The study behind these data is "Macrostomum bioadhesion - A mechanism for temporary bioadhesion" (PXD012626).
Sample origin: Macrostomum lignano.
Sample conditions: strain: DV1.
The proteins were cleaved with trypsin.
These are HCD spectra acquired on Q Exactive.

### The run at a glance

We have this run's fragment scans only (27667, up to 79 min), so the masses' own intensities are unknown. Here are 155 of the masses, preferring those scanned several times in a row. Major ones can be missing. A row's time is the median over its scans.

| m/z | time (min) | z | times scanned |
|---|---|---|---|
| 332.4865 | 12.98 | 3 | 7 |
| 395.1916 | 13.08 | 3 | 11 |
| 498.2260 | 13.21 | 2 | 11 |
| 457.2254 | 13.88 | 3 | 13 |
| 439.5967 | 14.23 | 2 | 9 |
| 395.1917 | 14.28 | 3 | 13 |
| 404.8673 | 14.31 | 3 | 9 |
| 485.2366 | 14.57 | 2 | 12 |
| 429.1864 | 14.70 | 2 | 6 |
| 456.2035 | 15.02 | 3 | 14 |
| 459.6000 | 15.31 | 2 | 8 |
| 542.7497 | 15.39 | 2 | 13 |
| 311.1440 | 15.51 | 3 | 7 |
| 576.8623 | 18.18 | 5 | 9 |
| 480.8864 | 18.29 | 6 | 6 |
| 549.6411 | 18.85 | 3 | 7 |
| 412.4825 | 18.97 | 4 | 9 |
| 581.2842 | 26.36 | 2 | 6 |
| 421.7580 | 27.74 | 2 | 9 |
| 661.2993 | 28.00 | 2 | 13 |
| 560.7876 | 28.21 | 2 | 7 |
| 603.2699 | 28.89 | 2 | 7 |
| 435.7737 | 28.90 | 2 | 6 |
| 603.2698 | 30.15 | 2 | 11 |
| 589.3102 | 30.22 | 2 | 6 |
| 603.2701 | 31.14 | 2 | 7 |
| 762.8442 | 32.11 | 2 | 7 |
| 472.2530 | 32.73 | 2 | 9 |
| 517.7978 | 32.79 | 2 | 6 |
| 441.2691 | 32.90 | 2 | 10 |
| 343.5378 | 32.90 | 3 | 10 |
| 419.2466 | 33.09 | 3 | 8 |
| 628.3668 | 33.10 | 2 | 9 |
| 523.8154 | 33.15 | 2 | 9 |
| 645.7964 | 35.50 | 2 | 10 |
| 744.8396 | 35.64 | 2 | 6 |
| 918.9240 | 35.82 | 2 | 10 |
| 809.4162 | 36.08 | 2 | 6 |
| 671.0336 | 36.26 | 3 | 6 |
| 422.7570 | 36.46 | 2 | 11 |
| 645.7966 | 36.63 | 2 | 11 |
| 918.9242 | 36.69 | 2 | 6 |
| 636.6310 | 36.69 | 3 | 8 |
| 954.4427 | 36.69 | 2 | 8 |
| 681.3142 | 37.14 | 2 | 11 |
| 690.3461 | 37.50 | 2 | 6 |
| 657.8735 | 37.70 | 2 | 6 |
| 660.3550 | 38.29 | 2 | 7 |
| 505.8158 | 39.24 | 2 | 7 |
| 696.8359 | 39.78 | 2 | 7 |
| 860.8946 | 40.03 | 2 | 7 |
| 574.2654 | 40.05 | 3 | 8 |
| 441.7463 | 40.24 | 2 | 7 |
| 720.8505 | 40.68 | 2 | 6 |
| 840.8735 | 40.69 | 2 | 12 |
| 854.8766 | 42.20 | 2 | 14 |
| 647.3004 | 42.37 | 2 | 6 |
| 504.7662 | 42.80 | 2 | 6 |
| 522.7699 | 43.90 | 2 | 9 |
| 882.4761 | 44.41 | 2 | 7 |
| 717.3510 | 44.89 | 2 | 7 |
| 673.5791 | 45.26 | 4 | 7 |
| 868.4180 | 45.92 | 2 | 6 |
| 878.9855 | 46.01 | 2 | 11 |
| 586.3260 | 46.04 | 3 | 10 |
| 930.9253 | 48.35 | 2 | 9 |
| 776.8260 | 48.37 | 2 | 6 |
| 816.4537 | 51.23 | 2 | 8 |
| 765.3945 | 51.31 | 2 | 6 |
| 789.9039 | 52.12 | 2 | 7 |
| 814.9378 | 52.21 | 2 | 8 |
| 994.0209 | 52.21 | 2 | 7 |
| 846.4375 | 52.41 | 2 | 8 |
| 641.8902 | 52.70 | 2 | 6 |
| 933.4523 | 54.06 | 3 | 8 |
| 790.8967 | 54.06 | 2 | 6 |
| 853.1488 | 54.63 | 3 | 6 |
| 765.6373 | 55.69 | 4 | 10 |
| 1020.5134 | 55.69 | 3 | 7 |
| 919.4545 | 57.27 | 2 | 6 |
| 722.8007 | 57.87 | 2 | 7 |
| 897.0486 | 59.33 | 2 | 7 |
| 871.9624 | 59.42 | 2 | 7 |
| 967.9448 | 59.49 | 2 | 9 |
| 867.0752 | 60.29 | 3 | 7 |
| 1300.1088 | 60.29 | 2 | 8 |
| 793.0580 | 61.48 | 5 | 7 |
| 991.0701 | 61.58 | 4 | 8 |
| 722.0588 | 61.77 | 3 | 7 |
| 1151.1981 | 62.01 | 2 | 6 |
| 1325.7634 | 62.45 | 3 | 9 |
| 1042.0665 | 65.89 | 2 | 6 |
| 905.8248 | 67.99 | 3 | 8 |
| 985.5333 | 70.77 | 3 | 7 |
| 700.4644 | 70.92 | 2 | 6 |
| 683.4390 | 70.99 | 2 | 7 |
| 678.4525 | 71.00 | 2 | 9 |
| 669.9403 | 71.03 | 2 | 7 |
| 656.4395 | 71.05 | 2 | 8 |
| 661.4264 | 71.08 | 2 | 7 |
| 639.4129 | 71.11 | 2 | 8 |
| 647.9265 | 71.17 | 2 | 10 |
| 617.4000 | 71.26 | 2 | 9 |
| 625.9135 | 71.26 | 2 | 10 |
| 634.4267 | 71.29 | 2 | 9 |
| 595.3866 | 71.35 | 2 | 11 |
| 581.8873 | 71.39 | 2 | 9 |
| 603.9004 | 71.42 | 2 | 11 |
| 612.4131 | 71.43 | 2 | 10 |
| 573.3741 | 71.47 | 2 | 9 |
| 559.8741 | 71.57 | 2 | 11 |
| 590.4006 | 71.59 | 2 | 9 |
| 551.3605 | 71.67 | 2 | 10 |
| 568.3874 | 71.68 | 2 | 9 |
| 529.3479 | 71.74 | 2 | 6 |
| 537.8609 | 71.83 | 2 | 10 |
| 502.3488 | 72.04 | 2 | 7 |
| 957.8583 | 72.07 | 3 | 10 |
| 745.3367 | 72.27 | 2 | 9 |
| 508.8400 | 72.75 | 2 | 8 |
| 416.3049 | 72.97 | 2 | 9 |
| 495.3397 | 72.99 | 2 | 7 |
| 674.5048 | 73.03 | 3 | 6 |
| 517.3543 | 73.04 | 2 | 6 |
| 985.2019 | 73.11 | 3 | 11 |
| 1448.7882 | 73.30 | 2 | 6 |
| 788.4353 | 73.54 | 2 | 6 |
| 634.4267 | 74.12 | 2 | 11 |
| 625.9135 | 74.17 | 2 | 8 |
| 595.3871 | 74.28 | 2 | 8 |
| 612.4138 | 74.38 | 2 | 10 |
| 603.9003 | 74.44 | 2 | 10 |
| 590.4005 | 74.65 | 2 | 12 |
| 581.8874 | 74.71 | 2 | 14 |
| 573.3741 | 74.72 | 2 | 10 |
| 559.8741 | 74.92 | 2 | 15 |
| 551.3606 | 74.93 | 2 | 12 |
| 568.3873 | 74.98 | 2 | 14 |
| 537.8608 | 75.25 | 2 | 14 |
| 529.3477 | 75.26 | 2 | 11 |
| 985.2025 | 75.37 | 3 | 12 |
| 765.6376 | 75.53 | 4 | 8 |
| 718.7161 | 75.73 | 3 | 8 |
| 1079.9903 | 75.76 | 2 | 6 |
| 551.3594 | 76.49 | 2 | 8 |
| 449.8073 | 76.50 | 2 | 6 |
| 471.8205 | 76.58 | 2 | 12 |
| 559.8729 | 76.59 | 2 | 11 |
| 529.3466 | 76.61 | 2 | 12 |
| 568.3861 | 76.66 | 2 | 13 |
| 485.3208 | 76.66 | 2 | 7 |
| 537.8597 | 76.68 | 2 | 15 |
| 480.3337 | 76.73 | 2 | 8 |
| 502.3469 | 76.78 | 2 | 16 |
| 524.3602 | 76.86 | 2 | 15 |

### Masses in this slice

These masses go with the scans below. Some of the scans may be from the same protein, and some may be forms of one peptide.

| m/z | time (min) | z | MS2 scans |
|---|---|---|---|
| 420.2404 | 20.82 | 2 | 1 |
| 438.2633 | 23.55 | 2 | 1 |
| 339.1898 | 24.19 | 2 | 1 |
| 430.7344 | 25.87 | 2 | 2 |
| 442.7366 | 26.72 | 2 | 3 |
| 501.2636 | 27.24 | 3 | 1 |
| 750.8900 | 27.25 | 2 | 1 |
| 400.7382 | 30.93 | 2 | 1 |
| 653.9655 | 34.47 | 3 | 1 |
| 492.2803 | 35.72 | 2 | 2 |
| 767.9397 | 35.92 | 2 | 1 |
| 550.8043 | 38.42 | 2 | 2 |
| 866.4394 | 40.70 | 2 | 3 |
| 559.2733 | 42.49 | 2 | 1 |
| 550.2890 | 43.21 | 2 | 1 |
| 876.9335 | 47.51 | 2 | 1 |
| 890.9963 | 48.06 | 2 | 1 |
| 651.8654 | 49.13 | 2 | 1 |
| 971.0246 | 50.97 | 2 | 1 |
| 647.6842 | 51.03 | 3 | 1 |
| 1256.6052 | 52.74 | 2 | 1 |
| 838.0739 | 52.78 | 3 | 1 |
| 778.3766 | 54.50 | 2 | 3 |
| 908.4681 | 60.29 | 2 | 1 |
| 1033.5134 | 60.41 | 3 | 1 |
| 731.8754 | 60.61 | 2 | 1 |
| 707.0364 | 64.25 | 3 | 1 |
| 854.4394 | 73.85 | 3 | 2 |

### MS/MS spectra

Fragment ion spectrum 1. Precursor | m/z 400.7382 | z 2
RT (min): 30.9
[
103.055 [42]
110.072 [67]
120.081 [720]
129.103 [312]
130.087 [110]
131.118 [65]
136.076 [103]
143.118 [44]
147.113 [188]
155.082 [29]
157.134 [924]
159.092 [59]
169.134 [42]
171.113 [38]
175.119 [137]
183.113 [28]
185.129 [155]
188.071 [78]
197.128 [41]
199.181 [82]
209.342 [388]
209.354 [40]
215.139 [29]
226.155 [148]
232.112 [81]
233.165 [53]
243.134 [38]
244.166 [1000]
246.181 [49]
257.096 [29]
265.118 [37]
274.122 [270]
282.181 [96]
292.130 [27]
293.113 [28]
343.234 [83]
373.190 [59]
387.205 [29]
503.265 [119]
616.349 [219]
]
Call: ALLC[+57.0215]VPK (0.99)
Ions assigned: y1-H2O+ = 129.10; y1-NH3+ = 130.09; y1+ = 147.11; a2+ = 157.13; internal VP-CO = 169.13; b2+ = 185.13; internal VP = 197.13; y2-H2O+ = 226.16; y2+ = 244.17; internal LC[+57.0215] = 274.12; y3+ = 343.23; internal LC[+57.0215]V = 373.19; internal LLC[+57.0215] = 387.21; y4+ = 503.27; y5+ = 616.35

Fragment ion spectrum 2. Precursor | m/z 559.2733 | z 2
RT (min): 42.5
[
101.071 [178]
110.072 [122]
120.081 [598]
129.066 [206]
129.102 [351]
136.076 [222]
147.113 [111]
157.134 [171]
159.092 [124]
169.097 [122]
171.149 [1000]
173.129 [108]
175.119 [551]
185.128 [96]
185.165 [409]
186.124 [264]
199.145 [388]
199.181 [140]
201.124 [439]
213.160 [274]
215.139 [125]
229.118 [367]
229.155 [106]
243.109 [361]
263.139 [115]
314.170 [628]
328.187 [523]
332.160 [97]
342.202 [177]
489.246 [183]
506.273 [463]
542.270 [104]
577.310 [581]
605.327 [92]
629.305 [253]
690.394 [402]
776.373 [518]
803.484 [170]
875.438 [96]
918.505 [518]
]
Call: GANVFSGYFR (0.99)
Ions assigned: a2+ = 101.07; F immonium = 120.08; b2+ = 129.07; Y immonium = 136.08; y1+ = 175.12; b3+ = 243.11; b5+ = 489.25; y4+ = 542.27; y5+ = 629.31; y6+ = 776.37; y7+ = 875.44

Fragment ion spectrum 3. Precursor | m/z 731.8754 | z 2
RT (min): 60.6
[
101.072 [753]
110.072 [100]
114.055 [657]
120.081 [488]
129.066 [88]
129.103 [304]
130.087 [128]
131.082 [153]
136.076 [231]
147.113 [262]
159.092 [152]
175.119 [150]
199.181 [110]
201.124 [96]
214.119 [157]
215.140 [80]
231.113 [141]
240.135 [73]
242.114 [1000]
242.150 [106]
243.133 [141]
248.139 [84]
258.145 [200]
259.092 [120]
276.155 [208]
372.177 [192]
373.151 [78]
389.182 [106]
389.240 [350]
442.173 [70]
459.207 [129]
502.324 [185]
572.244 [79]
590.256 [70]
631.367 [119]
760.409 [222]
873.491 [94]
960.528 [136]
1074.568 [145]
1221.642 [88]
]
Call: [+42.0106]-AQFNSIEEILEK (0.99)
Ions assigned: Q immonium = 101.07; b1+ = 114.06; F immonium = 120.08; y1-H2O+ = 129.10; y1-NH3+ = 130.09; y1+ = 147.11; internal SI = 201.12; a2+ = 214.12; internal IE-CO = 215.14; b2+ = 242.11; internal IE = 243.13; y2-H2O+ = 258.15; internal EE = 259.09; y2+ = 276.16; internal IEE = 372.18; b3+ = 389.18; y3+ = 389.24; internal SIEE = 459.21; y4+ = 502.32; b5-H2O+ = 572.24; b5+ = 590.26; y5+ = 631.37; y6+ = 760.41; y7+ = 873.49; y8+ = 960.53; y9+ = 1074.57; y10+ = 1221.64

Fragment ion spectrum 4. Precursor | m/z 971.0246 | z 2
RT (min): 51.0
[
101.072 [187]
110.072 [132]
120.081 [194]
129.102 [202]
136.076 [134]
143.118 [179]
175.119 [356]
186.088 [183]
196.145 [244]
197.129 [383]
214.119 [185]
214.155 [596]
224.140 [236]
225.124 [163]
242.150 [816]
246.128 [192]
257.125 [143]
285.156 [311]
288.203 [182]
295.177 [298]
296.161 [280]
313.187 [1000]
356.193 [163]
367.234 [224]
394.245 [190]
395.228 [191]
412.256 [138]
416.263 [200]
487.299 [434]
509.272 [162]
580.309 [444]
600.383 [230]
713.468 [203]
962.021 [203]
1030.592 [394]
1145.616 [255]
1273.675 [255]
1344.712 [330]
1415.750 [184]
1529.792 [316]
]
Call: QLAVNAAQDSTELLAQLR (0.99)
Ions assigned: a1+ = 101.07; y1+ = 175.12; internal NA = 186.09; internal VN = 214.12; a2+ = 214.16; b2-H2O+ = 224.14; b2-NH3+ = 225.12; b2+ = 242.15; internal NAA = 257.13; internal AVN = 285.16; y2+ = 288.20; b3-H2O+ = 295.18; b3-NH3+ = 296.16; b3+ = 313.19; internal AVNA = 356.19; b4-H2O+ = 394.25; b4-NH3+ = 395.23; b4+ = 412.26; y3+ = 416.26; y4+ = 487.30; b5-NH3+ = 509.27; b6-NH3+ = 580.31; y5+ = 600.38; y6+ = 713.47; p-H2O++ = 962.02; y9+ = 1030.59; y10+ = 1145.62; y11+ = 1273.68; y12+ = 1344.71; y13+ = 1415.75; y14+ = 1529.79

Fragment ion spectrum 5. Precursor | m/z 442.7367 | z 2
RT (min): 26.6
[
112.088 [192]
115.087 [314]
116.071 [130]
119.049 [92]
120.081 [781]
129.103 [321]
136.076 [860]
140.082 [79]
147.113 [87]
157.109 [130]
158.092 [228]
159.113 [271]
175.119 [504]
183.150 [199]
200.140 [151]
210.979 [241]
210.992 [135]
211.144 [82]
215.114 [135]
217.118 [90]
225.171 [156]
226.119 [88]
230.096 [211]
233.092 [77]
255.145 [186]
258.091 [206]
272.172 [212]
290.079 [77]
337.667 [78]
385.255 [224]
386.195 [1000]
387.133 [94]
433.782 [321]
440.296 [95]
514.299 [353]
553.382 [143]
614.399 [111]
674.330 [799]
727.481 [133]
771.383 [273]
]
Call: IPC[+57.0215]ELPR (0.99)
Ions assigned: R-NH3 immonium = 112.09; y1-H2O+ = 157.11; y1-NH3+ = 158.09; y1+ = 175.12; a2+ = 183.15; b2+ = 211.14; internal PC[+57.0215]-CO = 230.10; y2-NH3+ = 255.15; internal PC[+57.0215] = 258.09; y2+ = 272.17; internal C[+57.0215]E = 290.08; y5++ = 337.67; y3+ = 385.26; y6++ = 386.20; internal PC[+57.0215]E = 387.13; y4+ = 514.30; y5+ = 674.33; y6+ = 771.38
Probably co-isolated: RLAVLVGR/2 at m/z 442.30, with b4+ = 440.30; b5+ = 553.38; y6+ = 614.40; y7+ = 727.48

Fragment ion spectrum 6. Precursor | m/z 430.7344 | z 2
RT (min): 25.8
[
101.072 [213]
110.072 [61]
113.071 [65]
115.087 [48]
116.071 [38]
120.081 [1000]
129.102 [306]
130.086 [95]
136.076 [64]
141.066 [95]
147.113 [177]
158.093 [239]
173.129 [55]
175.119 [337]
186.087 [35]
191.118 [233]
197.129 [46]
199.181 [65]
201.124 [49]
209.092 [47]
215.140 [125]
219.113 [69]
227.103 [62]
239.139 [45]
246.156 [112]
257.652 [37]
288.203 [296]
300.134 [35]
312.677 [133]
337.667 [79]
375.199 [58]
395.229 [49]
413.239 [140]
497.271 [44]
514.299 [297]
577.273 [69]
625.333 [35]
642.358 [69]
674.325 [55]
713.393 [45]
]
Call: FAQPEIR (0.99)
Ions assigned: Q immonium = 101.07; F immonium = 120.08; y1-NH3+ = 158.09; y1+ = 175.12; a2+ = 191.12; internal PE-H2O = 209.09; b2+ = 219.11; internal PE = 227.10; y4++ = 257.65; y2+ = 288.20; y5-H2O++ = 312.68; y4-NH3+ = 497.27; y4+ = 514.30; y5-NH3+ = 625.33; y5+ = 642.36; y6+ = 713.39

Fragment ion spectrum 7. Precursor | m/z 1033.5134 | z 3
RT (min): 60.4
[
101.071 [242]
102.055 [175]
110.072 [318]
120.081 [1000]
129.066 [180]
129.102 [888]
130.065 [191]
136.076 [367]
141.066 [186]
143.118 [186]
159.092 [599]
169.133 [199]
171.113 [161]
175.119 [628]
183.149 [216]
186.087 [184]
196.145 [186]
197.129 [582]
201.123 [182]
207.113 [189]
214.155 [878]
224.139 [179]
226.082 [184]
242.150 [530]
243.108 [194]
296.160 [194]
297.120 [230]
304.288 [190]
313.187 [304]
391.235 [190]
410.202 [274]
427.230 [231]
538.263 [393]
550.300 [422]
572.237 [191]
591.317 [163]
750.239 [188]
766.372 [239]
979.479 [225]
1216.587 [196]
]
Call: QLANQLGLEFFETSAKDNLNVTDVFER (0.90)
Ions assigned: a1+ = 101.07; E immonium = 102.06; F immonium = 120.08; internal LG-CO = 143.12; internal LG = 171.11; y1+ = 175.12; internal AN = 186.09; internal VT = 201.12; a2+ = 214.16; b2-H2O+ = 224.14; b2+ = 242.15; internal NQ = 243.11; b3-NH3+ = 296.16; b3+ = 313.19; b4-NH3+ = 410.20; b4+ = 427.23; b5-NH3+ = 538.26; y4+ = 550.30; y6+ = 766.37; y8+ = 979.48

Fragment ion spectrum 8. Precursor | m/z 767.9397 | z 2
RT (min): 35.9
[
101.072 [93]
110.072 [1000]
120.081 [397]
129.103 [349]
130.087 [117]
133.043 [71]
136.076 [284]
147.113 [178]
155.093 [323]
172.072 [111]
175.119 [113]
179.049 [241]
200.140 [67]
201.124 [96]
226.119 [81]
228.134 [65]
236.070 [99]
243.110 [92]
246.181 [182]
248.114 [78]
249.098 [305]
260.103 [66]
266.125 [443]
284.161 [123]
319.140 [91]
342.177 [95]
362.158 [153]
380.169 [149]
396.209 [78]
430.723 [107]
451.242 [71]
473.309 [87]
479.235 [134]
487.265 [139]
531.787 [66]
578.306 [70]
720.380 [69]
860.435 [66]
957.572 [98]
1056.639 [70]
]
Call: HQNVVAAASIANIVK (0.99)
Ions assigned: Q immonium = 101.07; H immonium = 110.07; y1-H2O+ = 129.10; y1-NH3+ = 130.09; y1+ = 147.11; internal NI-CO = 200.14; internal SI = 201.12; internal NI = 228.13; internal QN = 243.11; y2+ = 246.18; b2-H2O+ = 248.11; b2-NH3+ = 249.10; b2+ = 266.13; internal QNV = 342.18; b3-H2O+ = 362.16; b3+ = 380.17; b8++ = 396.21; b9-H2O++ = 430.72; a4+ = 451.24; y4+ = 473.31; b4+ = 479.24; b10-H2O++ = 487.27; b11++ = 531.79; b5+ = 578.31; b7+ = 720.38; b9-H2O+ = 860.44; y10+ = 957.57; y11+ = 1056.64

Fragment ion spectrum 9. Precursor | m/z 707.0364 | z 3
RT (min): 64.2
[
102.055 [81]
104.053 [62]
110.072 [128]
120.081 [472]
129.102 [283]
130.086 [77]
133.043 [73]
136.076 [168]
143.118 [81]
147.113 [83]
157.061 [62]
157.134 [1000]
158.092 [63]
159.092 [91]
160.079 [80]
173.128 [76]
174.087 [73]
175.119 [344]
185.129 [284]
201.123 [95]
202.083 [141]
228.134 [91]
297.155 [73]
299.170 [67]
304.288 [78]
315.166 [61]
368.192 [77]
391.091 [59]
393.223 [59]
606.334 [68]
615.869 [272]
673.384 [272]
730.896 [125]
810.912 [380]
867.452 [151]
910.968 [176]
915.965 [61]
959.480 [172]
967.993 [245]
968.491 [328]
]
Call: ALNSLC[+57.0215]DDLLRELNVAFR (0.99)
Ions assigned: E immonium = 102.06; F immonium = 120.08; C(cam) immonium = 133.04; a2+ = 157.13; y1-NH3+ = 158.09; internal SL-CO = 173.13; internal NS-CO = 174.09; y1+ = 175.12; b2+ = 185.13; internal SL = 201.12; internal NS = 202.08; internal LN = 228.13; internal LNS-H2O = 297.16; b3+ = 299.17; internal LNS = 315.17; b4-H2O+ = 368.19; internal C[+57.0215]DD = 391.09; y3+ = 393.22; y5+ = 606.33; y10++ = 615.87; y11++ = 673.38; y12++ = 730.90; y13++ = 810.91; y14++ = 867.45; y15++ = 910.97; y16-NH3++ = 959.48; y16++ = 967.99; y16++ isotope = 968.49

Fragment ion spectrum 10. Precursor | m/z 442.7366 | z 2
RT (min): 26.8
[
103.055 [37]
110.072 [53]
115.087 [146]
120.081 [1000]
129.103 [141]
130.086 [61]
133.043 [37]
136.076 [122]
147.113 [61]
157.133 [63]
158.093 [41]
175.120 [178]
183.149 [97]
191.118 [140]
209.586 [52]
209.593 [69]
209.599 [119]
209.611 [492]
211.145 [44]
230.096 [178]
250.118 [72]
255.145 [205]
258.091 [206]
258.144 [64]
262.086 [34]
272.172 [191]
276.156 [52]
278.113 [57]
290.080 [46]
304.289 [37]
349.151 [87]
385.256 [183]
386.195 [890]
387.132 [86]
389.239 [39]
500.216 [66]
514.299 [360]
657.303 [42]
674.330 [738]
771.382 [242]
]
The same precursor as scan 5 and at about the same time. Shared peaks include that scan's b2+, y1+, y2+, y3+, y4+, y5+, y6+ and y6++.
Call: IPC[+57.0215]ELPR (0.99)
Ions assigned: C(cam) immonium = 133.04; y1-NH3+ = 158.09; y1+ = 175.12; a2+ = 183.15; b2+ = 211.15; internal PC[+57.0215]-CO = 230.10; y2-NH3+ = 255.15; internal PC[+57.0215] = 258.09; internal C[+57.0215]E-CO = 262.09; y2+ = 272.17; internal C[+57.0215]E = 290.08; y3+ = 385.26; y6++ = 386.20; internal PC[+57.0215]E = 387.13; b4+ = 500.22; y4+ = 514.30; y5-NH3+ = 657.30; y5+ = 674.33; y6+ = 771.38

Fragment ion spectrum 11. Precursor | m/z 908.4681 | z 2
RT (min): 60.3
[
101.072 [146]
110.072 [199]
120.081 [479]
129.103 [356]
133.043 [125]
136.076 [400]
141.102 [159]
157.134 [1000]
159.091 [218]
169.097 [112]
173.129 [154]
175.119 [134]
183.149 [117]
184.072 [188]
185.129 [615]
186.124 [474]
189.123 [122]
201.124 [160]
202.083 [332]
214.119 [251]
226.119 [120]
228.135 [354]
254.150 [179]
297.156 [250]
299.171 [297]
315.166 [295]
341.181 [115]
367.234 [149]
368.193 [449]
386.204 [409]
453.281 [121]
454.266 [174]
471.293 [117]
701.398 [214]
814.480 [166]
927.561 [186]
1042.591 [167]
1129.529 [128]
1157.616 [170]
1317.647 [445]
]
Call: ALNSLC[+57.0215]DDLLRELNVA (0.99)
Ions assigned: C(cam) immonium = 133.04; a2+ = 157.13; internal SL-CO = 173.13; internal NS-H2O = 184.07; b2+ = 185.13; internal NV-CO = 186.12; y2+ = 189.12; internal SL = 201.12; internal NS = 202.08; internal NV = 214.12; internal LN = 228.14; internal LNS-H2O = 297.16; b3+ = 299.17; internal LNS = 315.17; b4-H2O+ = 368.19; b4+ = 386.20; y6+ = 701.40; y7+ = 814.48; y8+ = 927.56; y9+ = 1042.59; y10+ = 1157.62; y11+ = 1317.65

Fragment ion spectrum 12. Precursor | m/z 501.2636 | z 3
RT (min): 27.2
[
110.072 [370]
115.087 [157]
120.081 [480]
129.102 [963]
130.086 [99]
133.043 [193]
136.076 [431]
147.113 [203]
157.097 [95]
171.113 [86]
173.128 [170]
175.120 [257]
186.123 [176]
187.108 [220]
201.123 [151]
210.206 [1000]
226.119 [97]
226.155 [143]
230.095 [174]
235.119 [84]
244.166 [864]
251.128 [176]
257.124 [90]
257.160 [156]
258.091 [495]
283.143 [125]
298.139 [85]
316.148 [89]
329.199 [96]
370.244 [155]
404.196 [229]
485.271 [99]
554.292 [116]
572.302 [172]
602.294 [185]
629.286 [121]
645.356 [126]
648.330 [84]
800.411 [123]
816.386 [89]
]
Call: AGKIDSLDVTPC[+57.0215]PK picked at isotope +1 (0.99)
Ions assigned: y1-H2O+ = 129.10; y1-NH3+ = 130.09; C(cam) immonium = 133.04; y1+ = 147.11; y2-H2O+ = 226.16; y2+ = 244.17; y4++ = 251.13; b3+ = 257.16; internal IDS-H2O = 298.14; internal IDS = 316.15; b4+ = 370.24; y3+ = 404.20; b5+ = 485.27; b6-H2O+ = 554.29; b6+ = 572.30; y5+ = 602.29; b8+ = 800.41; y7+ = 816.39

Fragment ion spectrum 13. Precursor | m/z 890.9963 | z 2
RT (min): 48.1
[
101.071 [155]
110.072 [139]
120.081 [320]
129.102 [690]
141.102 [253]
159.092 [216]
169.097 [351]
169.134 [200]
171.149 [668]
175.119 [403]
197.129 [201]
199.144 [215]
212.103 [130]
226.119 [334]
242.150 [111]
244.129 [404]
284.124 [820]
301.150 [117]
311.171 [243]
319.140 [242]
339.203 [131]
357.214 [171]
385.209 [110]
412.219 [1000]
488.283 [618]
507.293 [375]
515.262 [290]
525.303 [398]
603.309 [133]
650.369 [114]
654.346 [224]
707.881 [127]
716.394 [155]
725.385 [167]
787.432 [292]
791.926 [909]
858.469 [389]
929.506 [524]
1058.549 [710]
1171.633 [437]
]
Call: VVPADKLEAAALDLAER (0.99)
Ions assigned: internal PA-CO = 141.10; internal PA = 169.10; internal VP-CO = 169.13; a2+ = 171.15; y1+ = 175.12; internal VP = 197.13; b2+ = 199.14; internal DK = 244.13; internal PAD = 284.12; internal DKL = 357.21; internal LEAA = 385.21; internal PADK = 412.22; y4+ = 488.28; internal PADKL = 525.30; y5+ = 603.31; y12++ = 650.37; internal PADKLE = 654.35; y13++ = 707.88; y6+ = 716.39; y7+ = 787.43; y15++ = 791.93; y8+ = 858.47; y9+ = 929.51; y10+ = 1058.55; y11+ = 1171.63

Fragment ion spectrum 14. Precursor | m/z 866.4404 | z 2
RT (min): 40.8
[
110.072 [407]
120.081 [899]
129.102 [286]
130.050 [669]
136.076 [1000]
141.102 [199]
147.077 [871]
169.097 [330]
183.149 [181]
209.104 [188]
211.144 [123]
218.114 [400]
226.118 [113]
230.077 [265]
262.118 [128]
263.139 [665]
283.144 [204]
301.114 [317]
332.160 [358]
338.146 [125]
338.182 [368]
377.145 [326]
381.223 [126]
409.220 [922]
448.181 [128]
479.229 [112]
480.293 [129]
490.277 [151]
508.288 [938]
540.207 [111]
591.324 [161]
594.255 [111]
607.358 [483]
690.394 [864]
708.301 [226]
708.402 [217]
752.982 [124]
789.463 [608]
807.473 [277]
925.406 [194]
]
Call: no confident match

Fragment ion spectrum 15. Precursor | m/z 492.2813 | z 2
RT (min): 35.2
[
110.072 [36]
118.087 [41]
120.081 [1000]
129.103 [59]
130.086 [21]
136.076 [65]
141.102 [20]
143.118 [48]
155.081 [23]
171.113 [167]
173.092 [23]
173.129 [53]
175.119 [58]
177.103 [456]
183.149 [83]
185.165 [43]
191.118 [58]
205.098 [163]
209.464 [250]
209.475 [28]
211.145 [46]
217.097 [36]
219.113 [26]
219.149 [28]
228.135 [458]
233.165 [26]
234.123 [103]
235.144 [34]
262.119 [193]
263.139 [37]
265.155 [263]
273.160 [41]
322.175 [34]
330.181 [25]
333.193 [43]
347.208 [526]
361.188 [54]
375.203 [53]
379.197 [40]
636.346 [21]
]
Call: none found

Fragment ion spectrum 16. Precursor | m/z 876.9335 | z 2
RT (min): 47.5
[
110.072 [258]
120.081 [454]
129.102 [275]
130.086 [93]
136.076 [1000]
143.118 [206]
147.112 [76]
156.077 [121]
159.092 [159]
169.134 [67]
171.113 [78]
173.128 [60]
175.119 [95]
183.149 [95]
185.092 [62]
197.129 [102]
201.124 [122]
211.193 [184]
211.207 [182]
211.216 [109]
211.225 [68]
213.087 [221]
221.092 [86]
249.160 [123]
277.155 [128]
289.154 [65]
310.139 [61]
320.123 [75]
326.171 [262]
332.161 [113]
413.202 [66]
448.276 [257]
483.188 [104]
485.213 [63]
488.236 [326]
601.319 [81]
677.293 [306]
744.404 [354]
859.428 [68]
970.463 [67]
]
Call: GLYGFDIQDPSHYLK (0.90)
Ions assigned: H immonium = 110.07; F immonium = 120.08; y1-H2O+ = 129.10; y1-NH3+ = 130.09; Y immonium = 136.08; a2+ = 143.12; y1+ = 147.11; b2+ = 171.11; internal GFD = 320.12; internal YGFD = 483.19; internal PSHY = 485.21; y6+ = 744.40; y7+ = 859.43; y8-NH3+ = 970.46

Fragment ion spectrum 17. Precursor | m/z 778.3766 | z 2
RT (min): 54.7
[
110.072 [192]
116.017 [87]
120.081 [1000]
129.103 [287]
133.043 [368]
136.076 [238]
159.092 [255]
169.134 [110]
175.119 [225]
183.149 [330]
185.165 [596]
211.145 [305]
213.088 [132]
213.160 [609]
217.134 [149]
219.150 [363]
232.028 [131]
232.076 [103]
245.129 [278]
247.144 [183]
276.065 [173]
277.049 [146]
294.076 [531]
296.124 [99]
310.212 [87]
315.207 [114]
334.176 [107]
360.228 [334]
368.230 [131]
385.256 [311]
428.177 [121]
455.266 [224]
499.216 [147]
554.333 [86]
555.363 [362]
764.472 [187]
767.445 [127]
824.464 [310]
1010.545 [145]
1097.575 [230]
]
Call: IPVPFPLPDTNAC[+57.0215]D (0.85); none of these (0.15)
Ions assigned: F immonium = 120.08; C(cam) immonium = 133.04; a2+ = 183.15; b2+ = 211.15; y2-H2O+ = 276.07; y2+ = 294.08; b3+ = 310.21; internal PDTN = 428.18; internal PFPL = 455.27; internal PDTNA = 499.22; b5+ = 554.33; b7+ = 764.47

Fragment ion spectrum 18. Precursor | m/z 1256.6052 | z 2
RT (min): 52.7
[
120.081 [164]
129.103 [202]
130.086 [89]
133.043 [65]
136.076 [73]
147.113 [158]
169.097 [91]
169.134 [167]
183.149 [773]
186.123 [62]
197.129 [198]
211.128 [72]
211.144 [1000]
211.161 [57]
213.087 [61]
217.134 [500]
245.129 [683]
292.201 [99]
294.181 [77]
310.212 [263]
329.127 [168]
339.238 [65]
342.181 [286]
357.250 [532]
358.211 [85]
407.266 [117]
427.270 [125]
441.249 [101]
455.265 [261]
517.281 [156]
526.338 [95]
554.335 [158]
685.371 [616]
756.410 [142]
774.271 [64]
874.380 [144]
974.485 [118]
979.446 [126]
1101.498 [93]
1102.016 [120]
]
Call: IPVPFPLPDTNAC[+57.0215]DSMAPAC[+57.0215]PLK picked at isotope +1 (0.99)
Ions assigned: F immonium = 120.08; y1-H2O+ = 129.10; y1-NH3+ = 130.09; C(cam) immonium = 133.04; y1+ = 147.11; internal AP = 169.10; internal PV-CO = 169.13; a2+ = 183.15; internal PV = 197.13; b2+ = 211.14; internal PD = 213.09; internal PF-CO = 217.13; internal PF = 245.13; b3-H2O+ = 292.20; internal PVP = 294.18; b3+ = 310.21; internal PAC[+57.0215] = 329.13; y3-H2O+ = 339.24; internal PFP = 342.18; y3+ = 357.25; internal FPL = 358.21; b4+ = 407.27; internal PVPF = 441.25; internal PFPL = 455.27; y4+ = 517.28; a5+ = 526.34; b5+ = 554.34; y6+ = 685.37; y7+ = 756.41; y16++ = 874.38; y9+ = 974.49; y18++ = 979.45; y20++ = 1101.50

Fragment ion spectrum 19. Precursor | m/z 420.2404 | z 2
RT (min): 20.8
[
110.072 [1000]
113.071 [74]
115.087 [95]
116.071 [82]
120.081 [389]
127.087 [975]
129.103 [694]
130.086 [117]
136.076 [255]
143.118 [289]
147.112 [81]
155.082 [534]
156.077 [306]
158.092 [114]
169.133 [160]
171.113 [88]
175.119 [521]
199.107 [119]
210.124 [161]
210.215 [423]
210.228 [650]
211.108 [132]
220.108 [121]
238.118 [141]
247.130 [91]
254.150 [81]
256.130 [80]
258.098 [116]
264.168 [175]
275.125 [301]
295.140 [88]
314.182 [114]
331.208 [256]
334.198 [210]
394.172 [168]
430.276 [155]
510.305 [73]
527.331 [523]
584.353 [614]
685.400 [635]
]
Call: GPTGPVGVR (0.99)
Ions assigned: a2+ = 127.09; b2+ = 155.08; y1-NH3+ = 158.09; internal PT-CO = 171.11; y1+ = 175.12; internal PT = 199.11; b3-H2O+ = 238.12; internal GPV = 254.15; b3+ = 256.13; y5++ = 264.17; b4-H2O+ = 295.14; y3-NH3+ = 314.18; y3+ = 331.21; y7-H2O++ = 334.20; y4+ = 430.28; y5-NH3+ = 510.31; y5+ = 527.33; y6+ = 584.35; y7+ = 685.40

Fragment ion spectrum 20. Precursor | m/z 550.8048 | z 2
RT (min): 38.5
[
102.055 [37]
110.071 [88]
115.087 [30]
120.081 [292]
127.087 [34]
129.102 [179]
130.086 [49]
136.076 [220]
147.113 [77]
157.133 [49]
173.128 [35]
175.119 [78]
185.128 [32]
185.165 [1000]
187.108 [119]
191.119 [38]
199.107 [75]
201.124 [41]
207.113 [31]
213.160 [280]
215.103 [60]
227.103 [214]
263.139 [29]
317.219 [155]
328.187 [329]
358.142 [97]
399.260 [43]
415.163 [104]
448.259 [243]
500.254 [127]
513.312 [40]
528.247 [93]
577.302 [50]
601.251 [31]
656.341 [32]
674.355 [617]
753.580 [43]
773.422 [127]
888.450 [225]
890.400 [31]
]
Call: LVDVPEMGLK (0.99)
Ions assigned: E immonium = 102.06; y1-H2O+ = 129.10; y1-NH3+ = 130.09; y1+ = 147.11; a2+ = 185.17; internal VD-CO = 187.11; internal PE-CO = 199.11; b2+ = 213.16; internal VD = 215.10; internal PE = 227.10; y3+ = 317.22; b3+ = 328.19; internal PEM = 358.14; internal PEMG = 415.16; y4+ = 448.26; internal PEMGL = 528.25; y5+ = 577.30; y6-H2O+ = 656.34; y6+ = 674.36; y7+ = 773.42; y8+ = 888.45

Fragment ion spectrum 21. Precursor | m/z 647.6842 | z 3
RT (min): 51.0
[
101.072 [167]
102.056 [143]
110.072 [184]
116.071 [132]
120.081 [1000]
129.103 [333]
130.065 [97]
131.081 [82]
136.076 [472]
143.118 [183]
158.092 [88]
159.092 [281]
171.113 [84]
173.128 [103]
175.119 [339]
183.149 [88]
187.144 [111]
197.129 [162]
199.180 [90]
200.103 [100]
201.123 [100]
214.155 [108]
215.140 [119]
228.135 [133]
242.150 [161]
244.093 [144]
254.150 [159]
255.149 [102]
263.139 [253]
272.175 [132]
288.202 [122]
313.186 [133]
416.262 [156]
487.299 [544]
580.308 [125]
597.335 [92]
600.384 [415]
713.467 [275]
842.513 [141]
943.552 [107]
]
Same neutral mass as scan 4, at another charge and at about the same time. The peaks in common include scan 4's b2+, b3+, y1+, y2+, y3+, y4+, y5+ and y6+.
Call: QLAVNAAQDSTELLAQLR (0.99)
Ions assigned: a1+ = 101.07; E immonium = 102.06; y1-NH3+ = 158.09; y1+ = 175.12; a2+ = 214.16; b2+ = 242.15; y2+ = 288.20; b3+ = 313.19; y3+ = 416.26; y4+ = 487.30; b6-NH3+ = 580.31; b6+ = 597.34; y5+ = 600.38; y6+ = 713.47; y7+ = 842.51; y8+ = 943.55

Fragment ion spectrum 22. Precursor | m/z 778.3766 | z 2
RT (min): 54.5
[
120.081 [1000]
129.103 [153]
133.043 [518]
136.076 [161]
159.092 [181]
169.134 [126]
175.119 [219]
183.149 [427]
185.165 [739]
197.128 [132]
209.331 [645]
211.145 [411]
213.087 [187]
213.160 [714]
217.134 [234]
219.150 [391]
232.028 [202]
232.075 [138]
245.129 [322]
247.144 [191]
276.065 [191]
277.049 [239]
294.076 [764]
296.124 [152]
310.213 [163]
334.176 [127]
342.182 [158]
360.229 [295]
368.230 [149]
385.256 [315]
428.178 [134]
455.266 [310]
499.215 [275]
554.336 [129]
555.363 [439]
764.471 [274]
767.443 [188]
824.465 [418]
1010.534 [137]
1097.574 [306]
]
The same precursor as scan 17 and at about the same time. Shared peaks include that scan's b2+, b3+, b5+, b7+ and y2+.
Call: IPVPFPLPDTNAC[+57.0215]D (0.90)
Ions assigned: F immonium = 120.08; C(cam) immonium = 133.04; a2+ = 183.15; b2+ = 211.15; y2-H2O+ = 276.07; y2+ = 294.08; b3+ = 310.21; internal PFP = 342.18; internal PDTN = 428.18; internal PFPL = 455.27; internal PDTNA = 499.22; b5+ = 554.34; b7+ = 764.47

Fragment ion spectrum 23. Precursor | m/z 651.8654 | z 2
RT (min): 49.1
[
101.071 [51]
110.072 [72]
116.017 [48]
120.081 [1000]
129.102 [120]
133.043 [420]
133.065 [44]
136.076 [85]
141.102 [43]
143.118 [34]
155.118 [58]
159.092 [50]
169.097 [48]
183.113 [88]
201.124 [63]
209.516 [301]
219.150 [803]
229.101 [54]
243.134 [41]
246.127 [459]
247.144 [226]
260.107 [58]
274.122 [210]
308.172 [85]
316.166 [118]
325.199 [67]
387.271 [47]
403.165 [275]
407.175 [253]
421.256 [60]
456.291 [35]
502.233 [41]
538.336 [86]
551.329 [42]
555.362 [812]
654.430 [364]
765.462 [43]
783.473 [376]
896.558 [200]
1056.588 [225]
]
Call: FVC[+57.0215]LEVPARLV (0.99)
Ions assigned: F immonium = 120.08; C(cam) immonium = 133.04; internal PA-CO = 141.10; internal PA = 169.10; a2+ = 219.15; internal LE = 243.13; internal C[+57.0215]L-CO = 246.13; b2+ = 247.14; internal VC[+57.0215] = 260.11; internal C[+57.0215]L = 274.12; internal PAR = 325.20; y3+ = 387.27; internal C[+57.0215]LE = 403.17; b3+ = 407.18; internal VC[+57.0215]LE = 502.23; y5-NH3+ = 538.34; y5+ = 555.36; y6+ = 654.43; y7-H2O+ = 765.46; y7+ = 783.47; y8+ = 896.56; y9+ = 1056.59

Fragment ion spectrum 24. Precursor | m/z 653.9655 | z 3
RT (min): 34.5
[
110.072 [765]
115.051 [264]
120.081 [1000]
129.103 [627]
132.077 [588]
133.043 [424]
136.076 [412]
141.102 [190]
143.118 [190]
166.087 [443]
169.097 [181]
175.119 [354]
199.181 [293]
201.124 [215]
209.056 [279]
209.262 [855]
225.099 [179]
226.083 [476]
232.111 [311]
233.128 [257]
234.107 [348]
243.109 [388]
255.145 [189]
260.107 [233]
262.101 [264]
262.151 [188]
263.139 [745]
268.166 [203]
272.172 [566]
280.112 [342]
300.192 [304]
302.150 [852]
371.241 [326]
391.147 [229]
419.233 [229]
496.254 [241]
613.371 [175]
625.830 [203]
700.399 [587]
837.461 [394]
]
Call: NQC[+57.0215]FC[+57.0215]GNELHSIEVPR (0.99)
Ions assigned: H immonium = 110.07; F immonium = 120.08; C(cam) immonium = 133.04; y1+ = 175.12; b2-H2O+ = 225.10; b2-NH3+ = 226.08; b2+ = 243.11; y2-NH3+ = 255.15; y2+ = 272.17; y3+ = 371.24; y7++ = 419.23; y5+ = 613.37; y11++ = 625.83; y6+ = 700.40; y7+ = 837.46

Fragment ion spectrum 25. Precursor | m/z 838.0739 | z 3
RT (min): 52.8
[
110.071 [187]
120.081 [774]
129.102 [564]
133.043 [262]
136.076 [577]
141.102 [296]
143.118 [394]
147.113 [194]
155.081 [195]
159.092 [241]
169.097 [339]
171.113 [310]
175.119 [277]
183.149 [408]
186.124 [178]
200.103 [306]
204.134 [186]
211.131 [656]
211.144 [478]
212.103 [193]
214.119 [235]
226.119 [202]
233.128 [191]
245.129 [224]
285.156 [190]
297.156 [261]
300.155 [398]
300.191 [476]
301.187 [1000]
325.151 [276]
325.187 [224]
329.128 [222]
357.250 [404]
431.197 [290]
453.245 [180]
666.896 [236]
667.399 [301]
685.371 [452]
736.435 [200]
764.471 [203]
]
Call: IPVPFPLPDTNAC[+57.0215]DSMAPAC[+57.0215]PLK picked at isotope +1 (0.60); none of these (0.40)
Ions assigned: F immonium = 120.08; y1-H2O+ = 129.10; C(cam) immonium = 133.04; y1+ = 147.11; a2+ = 183.15; b2+ = 211.14; internal PAC[+57.0215] = 329.13; y3+ = 357.25; y6+ = 685.37; b7+ = 764.47

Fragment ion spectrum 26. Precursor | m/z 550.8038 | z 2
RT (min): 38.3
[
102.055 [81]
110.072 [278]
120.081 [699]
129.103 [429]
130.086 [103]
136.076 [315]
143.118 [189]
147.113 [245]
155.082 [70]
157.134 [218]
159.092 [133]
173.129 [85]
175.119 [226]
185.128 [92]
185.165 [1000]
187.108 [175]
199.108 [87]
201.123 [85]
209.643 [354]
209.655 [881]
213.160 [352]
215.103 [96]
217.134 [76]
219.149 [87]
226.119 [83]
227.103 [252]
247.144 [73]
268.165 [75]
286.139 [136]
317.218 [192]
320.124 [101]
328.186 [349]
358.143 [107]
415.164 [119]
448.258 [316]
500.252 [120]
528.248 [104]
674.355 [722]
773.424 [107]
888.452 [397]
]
The same precursor as scan 20 and at about the same time. Recurring here: that scan's b2+, b3+, y1+, y3+, y4+, y6+, y7+ and y8+.
Call: LVDVPEMGLK (0.99)
Ions assigned: E immonium = 102.06; y1-H2O+ = 129.10; y1-NH3+ = 130.09; y1+ = 147.11; a2+ = 185.17; b2+ = 213.16; y3+ = 317.22; b3+ = 328.19; internal PEM = 358.14; internal PEMG = 415.16; y4+ = 448.26; internal PEMGL = 528.25; y6+ = 674.36; y7+ = 773.42; y8+ = 888.45

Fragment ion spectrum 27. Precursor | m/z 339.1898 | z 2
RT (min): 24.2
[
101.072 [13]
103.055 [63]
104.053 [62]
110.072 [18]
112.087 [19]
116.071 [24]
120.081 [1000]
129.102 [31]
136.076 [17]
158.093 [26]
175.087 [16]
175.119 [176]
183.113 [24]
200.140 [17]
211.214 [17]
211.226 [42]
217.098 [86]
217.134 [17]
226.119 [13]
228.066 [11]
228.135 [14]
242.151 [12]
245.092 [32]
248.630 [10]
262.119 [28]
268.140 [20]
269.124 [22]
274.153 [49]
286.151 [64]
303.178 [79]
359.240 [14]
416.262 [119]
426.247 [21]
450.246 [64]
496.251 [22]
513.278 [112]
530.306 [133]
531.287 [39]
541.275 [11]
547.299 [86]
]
Call: FGGGALR (0.85); none of these (0.15)
Ions assigned: R-NH3 immonium = 112.09; F immonium = 120.08; y1-NH3+ = 158.09; y1+ = 175.12; internal GAL = 242.15; b3+ = 262.12; y3+ = 359.24; y4+ = 416.26; y6-NH3+ = 513.28; y6+ = 530.31

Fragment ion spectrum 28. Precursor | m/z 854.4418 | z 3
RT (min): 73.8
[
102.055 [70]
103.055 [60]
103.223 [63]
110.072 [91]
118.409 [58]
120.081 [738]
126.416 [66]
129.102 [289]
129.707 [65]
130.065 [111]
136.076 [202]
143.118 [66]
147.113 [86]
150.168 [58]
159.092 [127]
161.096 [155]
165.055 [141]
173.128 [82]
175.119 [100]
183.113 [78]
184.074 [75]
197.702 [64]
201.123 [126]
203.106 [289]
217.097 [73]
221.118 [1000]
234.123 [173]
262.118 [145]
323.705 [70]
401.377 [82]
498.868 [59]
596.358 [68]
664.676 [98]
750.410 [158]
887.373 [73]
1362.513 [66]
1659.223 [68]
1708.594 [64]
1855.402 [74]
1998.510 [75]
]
Call: unassigned

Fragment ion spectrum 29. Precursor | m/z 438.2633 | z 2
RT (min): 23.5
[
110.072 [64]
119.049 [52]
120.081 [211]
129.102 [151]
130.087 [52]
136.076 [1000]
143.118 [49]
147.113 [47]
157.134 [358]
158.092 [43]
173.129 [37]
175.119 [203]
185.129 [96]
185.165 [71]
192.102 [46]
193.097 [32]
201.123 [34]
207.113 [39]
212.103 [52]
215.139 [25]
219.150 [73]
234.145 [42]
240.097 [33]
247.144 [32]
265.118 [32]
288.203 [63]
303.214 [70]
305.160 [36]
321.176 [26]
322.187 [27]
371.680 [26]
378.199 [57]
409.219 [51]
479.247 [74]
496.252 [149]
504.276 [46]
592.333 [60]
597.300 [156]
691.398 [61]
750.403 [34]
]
Call: AIVLTGSSK (0.99)
Ions assigned: y1-H2O+ = 129.10; y1-NH3+ = 130.09; y1+ = 147.11; a2+ = 157.13; b2+ = 185.13; y2+ = 234.15; y3+ = 321.18; y4+ = 378.20; y5+ = 479.25; y6+ = 592.33; y7+ = 691.40

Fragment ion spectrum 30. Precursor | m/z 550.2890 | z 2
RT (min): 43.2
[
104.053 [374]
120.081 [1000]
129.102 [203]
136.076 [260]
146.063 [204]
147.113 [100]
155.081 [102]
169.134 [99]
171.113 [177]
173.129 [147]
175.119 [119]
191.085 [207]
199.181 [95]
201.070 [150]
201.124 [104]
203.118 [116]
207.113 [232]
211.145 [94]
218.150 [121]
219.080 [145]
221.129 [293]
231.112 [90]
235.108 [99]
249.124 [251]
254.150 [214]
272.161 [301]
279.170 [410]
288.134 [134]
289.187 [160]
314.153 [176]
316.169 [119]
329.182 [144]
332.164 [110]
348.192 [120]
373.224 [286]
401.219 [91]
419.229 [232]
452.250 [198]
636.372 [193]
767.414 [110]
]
Call: MSLMAIYAAK picked at isotope +1 (0.99)
Ions assigned: M immonium = 104.05; y1-H2O+ = 129.10; Y immonium = 136.08; y1+ = 147.11; a2+ = 191.09; b2-H2O+ = 201.07; y2-NH3+ = 201.12; y2+ = 218.15; b2+ = 219.08; y3-NH3+ = 272.16; y3+ = 289.19; b3-H2O+ = 314.15; internal LMA = 316.17; b3+ = 332.16; internal AIY = 348.19; internal AIYA = 419.23; y4+ = 452.25; y6+ = 636.37; y7+ = 767.41

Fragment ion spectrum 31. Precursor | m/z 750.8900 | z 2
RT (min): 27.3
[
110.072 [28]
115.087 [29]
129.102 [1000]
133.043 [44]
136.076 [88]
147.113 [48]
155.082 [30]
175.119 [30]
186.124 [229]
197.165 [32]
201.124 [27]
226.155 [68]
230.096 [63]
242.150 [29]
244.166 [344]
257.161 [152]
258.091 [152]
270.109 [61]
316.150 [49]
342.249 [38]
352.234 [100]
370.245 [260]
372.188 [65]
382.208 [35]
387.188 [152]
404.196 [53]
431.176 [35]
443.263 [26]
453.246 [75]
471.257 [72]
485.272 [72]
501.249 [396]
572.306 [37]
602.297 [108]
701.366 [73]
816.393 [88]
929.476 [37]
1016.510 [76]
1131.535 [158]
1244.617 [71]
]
Call: AGKIDSLDVTPC[+57.0215]PK (0.99)
Ions assigned: y1-H2O+ = 129.10; C(cam) immonium = 133.04; y1+ = 147.11; internal GK = 186.12; internal SL = 201.12; y2-H2O+ = 226.16; internal PC[+57.0215]-CO = 230.10; y2+ = 244.17; b3+ = 257.16; internal PC[+57.0215] = 258.09; internal IDS = 316.15; a4+ = 342.25; b4-H2O+ = 352.23; b4+ = 370.25; y3+ = 404.20; internal DSLD = 431.18; b5+ = 485.27; y4+ = 501.25; b6+ = 572.31; y5+ = 602.30; y6+ = 701.37; y7+ = 816.39; y8+ = 929.48; y9+ = 1016.51; y10+ = 1131.54; y11+ = 1244.62

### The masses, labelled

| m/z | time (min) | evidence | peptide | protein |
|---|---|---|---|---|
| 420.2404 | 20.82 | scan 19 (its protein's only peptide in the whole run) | GPTGPVGVR | Fibrillar collagen NC1 domain-containing protein (A0A267GKF4) (rests on one peptide) |
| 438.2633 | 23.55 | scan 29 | AIVLTGSSK | Probable enoyl-CoA hydratase, mitochondrial (A0A267EPY1) |
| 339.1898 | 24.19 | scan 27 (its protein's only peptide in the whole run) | FGGGALR | PDZ domain-containing protein (A0A1I8FAP0) (rests on one peptide) |
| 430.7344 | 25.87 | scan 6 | FAQPEIR | Probable enoyl-CoA hydratase, mitochondrial (A0A267EPY1) |
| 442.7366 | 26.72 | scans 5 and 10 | IPC[+57.0215]ELPR | DNA-directed DNA polymerase (A0A1I8JFS8) |
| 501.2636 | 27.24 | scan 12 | AGKIDSLDVTPC[+57.0215]PK picked at isotope +1 | DNA-directed DNA polymerase (A0A1I8JFS8) |
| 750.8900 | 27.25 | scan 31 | AGKIDSLDVTPC[+57.0215]PK | DNA-directed DNA polymerase (A0A1I8JFS8) |
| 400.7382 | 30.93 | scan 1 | ALLC[+57.0215]VPK | T-complex protein 1 subunit alpha (A0A267DMU8) |
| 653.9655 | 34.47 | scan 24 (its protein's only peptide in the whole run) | NQC[+57.0215]FC[+57.0215]GNELHSIEVPR | WSC domain-containing protein (A0A267H1W5) (rests on one peptide) |
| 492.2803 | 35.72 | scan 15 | unlabelled | - |
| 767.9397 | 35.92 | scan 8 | HQNVVAAASIANIVK | T-complex protein 1 subunit alpha (A0A267DMU8) |
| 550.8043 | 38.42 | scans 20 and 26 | LVDVPEMGLK | Long-chain-fatty-acid--CoA ligase (A0A267G821) |
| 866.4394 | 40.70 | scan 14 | unlabelled | - |
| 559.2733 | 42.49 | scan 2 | GANVFSGYFR | Long-chain-fatty-acid--CoA ligase (A0A267G821) |
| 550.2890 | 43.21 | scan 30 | MSLMAIYAAK picked at isotope +1 | Probable enoyl-CoA hydratase, mitochondrial (A0A267EPY1) |
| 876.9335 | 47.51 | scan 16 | GLYGFDIQDPSHYLK | Beta-ureidopropionase (A0A1I8IGL7) |
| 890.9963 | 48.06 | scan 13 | VVPADKLEAAALDLAER | Probable enoyl-CoA hydratase, mitochondrial (A0A267EPY1) |
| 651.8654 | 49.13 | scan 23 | FVC[+57.0215]LEVPARLV | DNA-directed DNA polymerase (A0A1I8JFS8) |
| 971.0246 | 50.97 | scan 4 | QLAVNAAQDSTELLAQLR | T-complex protein 1 subunit alpha (A0A267DMU8) |
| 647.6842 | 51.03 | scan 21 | QLAVNAAQDSTELLAQLR | T-complex protein 1 subunit alpha (A0A267DMU8) |
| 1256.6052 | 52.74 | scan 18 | IPVPFPLPDTNAC[+57.0215]DSMAPAC[+57.0215]PLK picked at isotope +1 | DNA-directed DNA polymerase (A0A1I8JFS8) |
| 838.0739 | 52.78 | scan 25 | IPVPFPLPDTNAC[+57.0215]DSMAPAC[+57.0215]PLK picked at isotope +1 (uncertain) | DNA-directed DNA polymerase (A0A1I8JFS8), if the peptide is right |
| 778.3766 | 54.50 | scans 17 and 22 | IPVPFPLPDTNAC[+57.0215]D | DNA-directed DNA polymerase (A0A1I8JFS8) |
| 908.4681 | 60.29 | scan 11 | ALNSLC[+57.0215]DDLLRELNVA | Probable enoyl-CoA hydratase, mitochondrial (A0A267EPY1) |
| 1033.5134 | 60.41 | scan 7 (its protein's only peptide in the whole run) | QLANQLGLEFFETSAKDNLNVTDVFER | Ras-related protein Rab-3 (A0A267ENN2) (rests on one peptide) |
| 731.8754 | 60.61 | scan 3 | [+42.0106]-AQFNSIEEILEK | Beta-ureidopropionase (A0A1I8IGL7) |
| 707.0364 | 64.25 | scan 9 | ALNSLC[+57.0215]DDLLRELNVAFR | Probable enoyl-CoA hydratase, mitochondrial (A0A267EPY1) |
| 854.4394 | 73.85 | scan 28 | unlabelled | - |

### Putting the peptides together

- Scans 1, 4, 8 and 21: 3 peptides of T-complex protein 1 subunit alpha (BOX15_Mlig005579g1, A0A267DMU8). These scans cover residues 27-41 and 452-476 of its 552 residues.
- Scans 2, 20 and 26: 2 peptides of Long-chain-fatty-acid--CoA ligase (BOX15_Mlig017940g2, A0A267G821). These scans cover residues 486-495 and 507-516 of its 701 residues.
- Scans 3 and 16: 2 peptides of Beta-ureidopropionase (A0A1I8IGL7). These scans cover residues 2-13 and 26-40 of its 387 residues.
- Scans 5, 10, 12, 17, 18, 22, 23 and 31: 5 peptides of DNA-directed DNA polymerase (A0A1I8JFS8). These scans cover residues 1326-1346, 1376-1398 and 1434-1444 of its 1444 residues. Scan 25 may belong here too.
- Scans 6, 9, 11, 13, 29 and 30: 6 peptides of Probable enoyl-CoA hydratase, mitochondrial (BOX15_Mlig017437g1, A0A267EPY1). These scans cover residues 58-75, 85-93, 161-167, 213-229 and 233-242 of its 291 residues.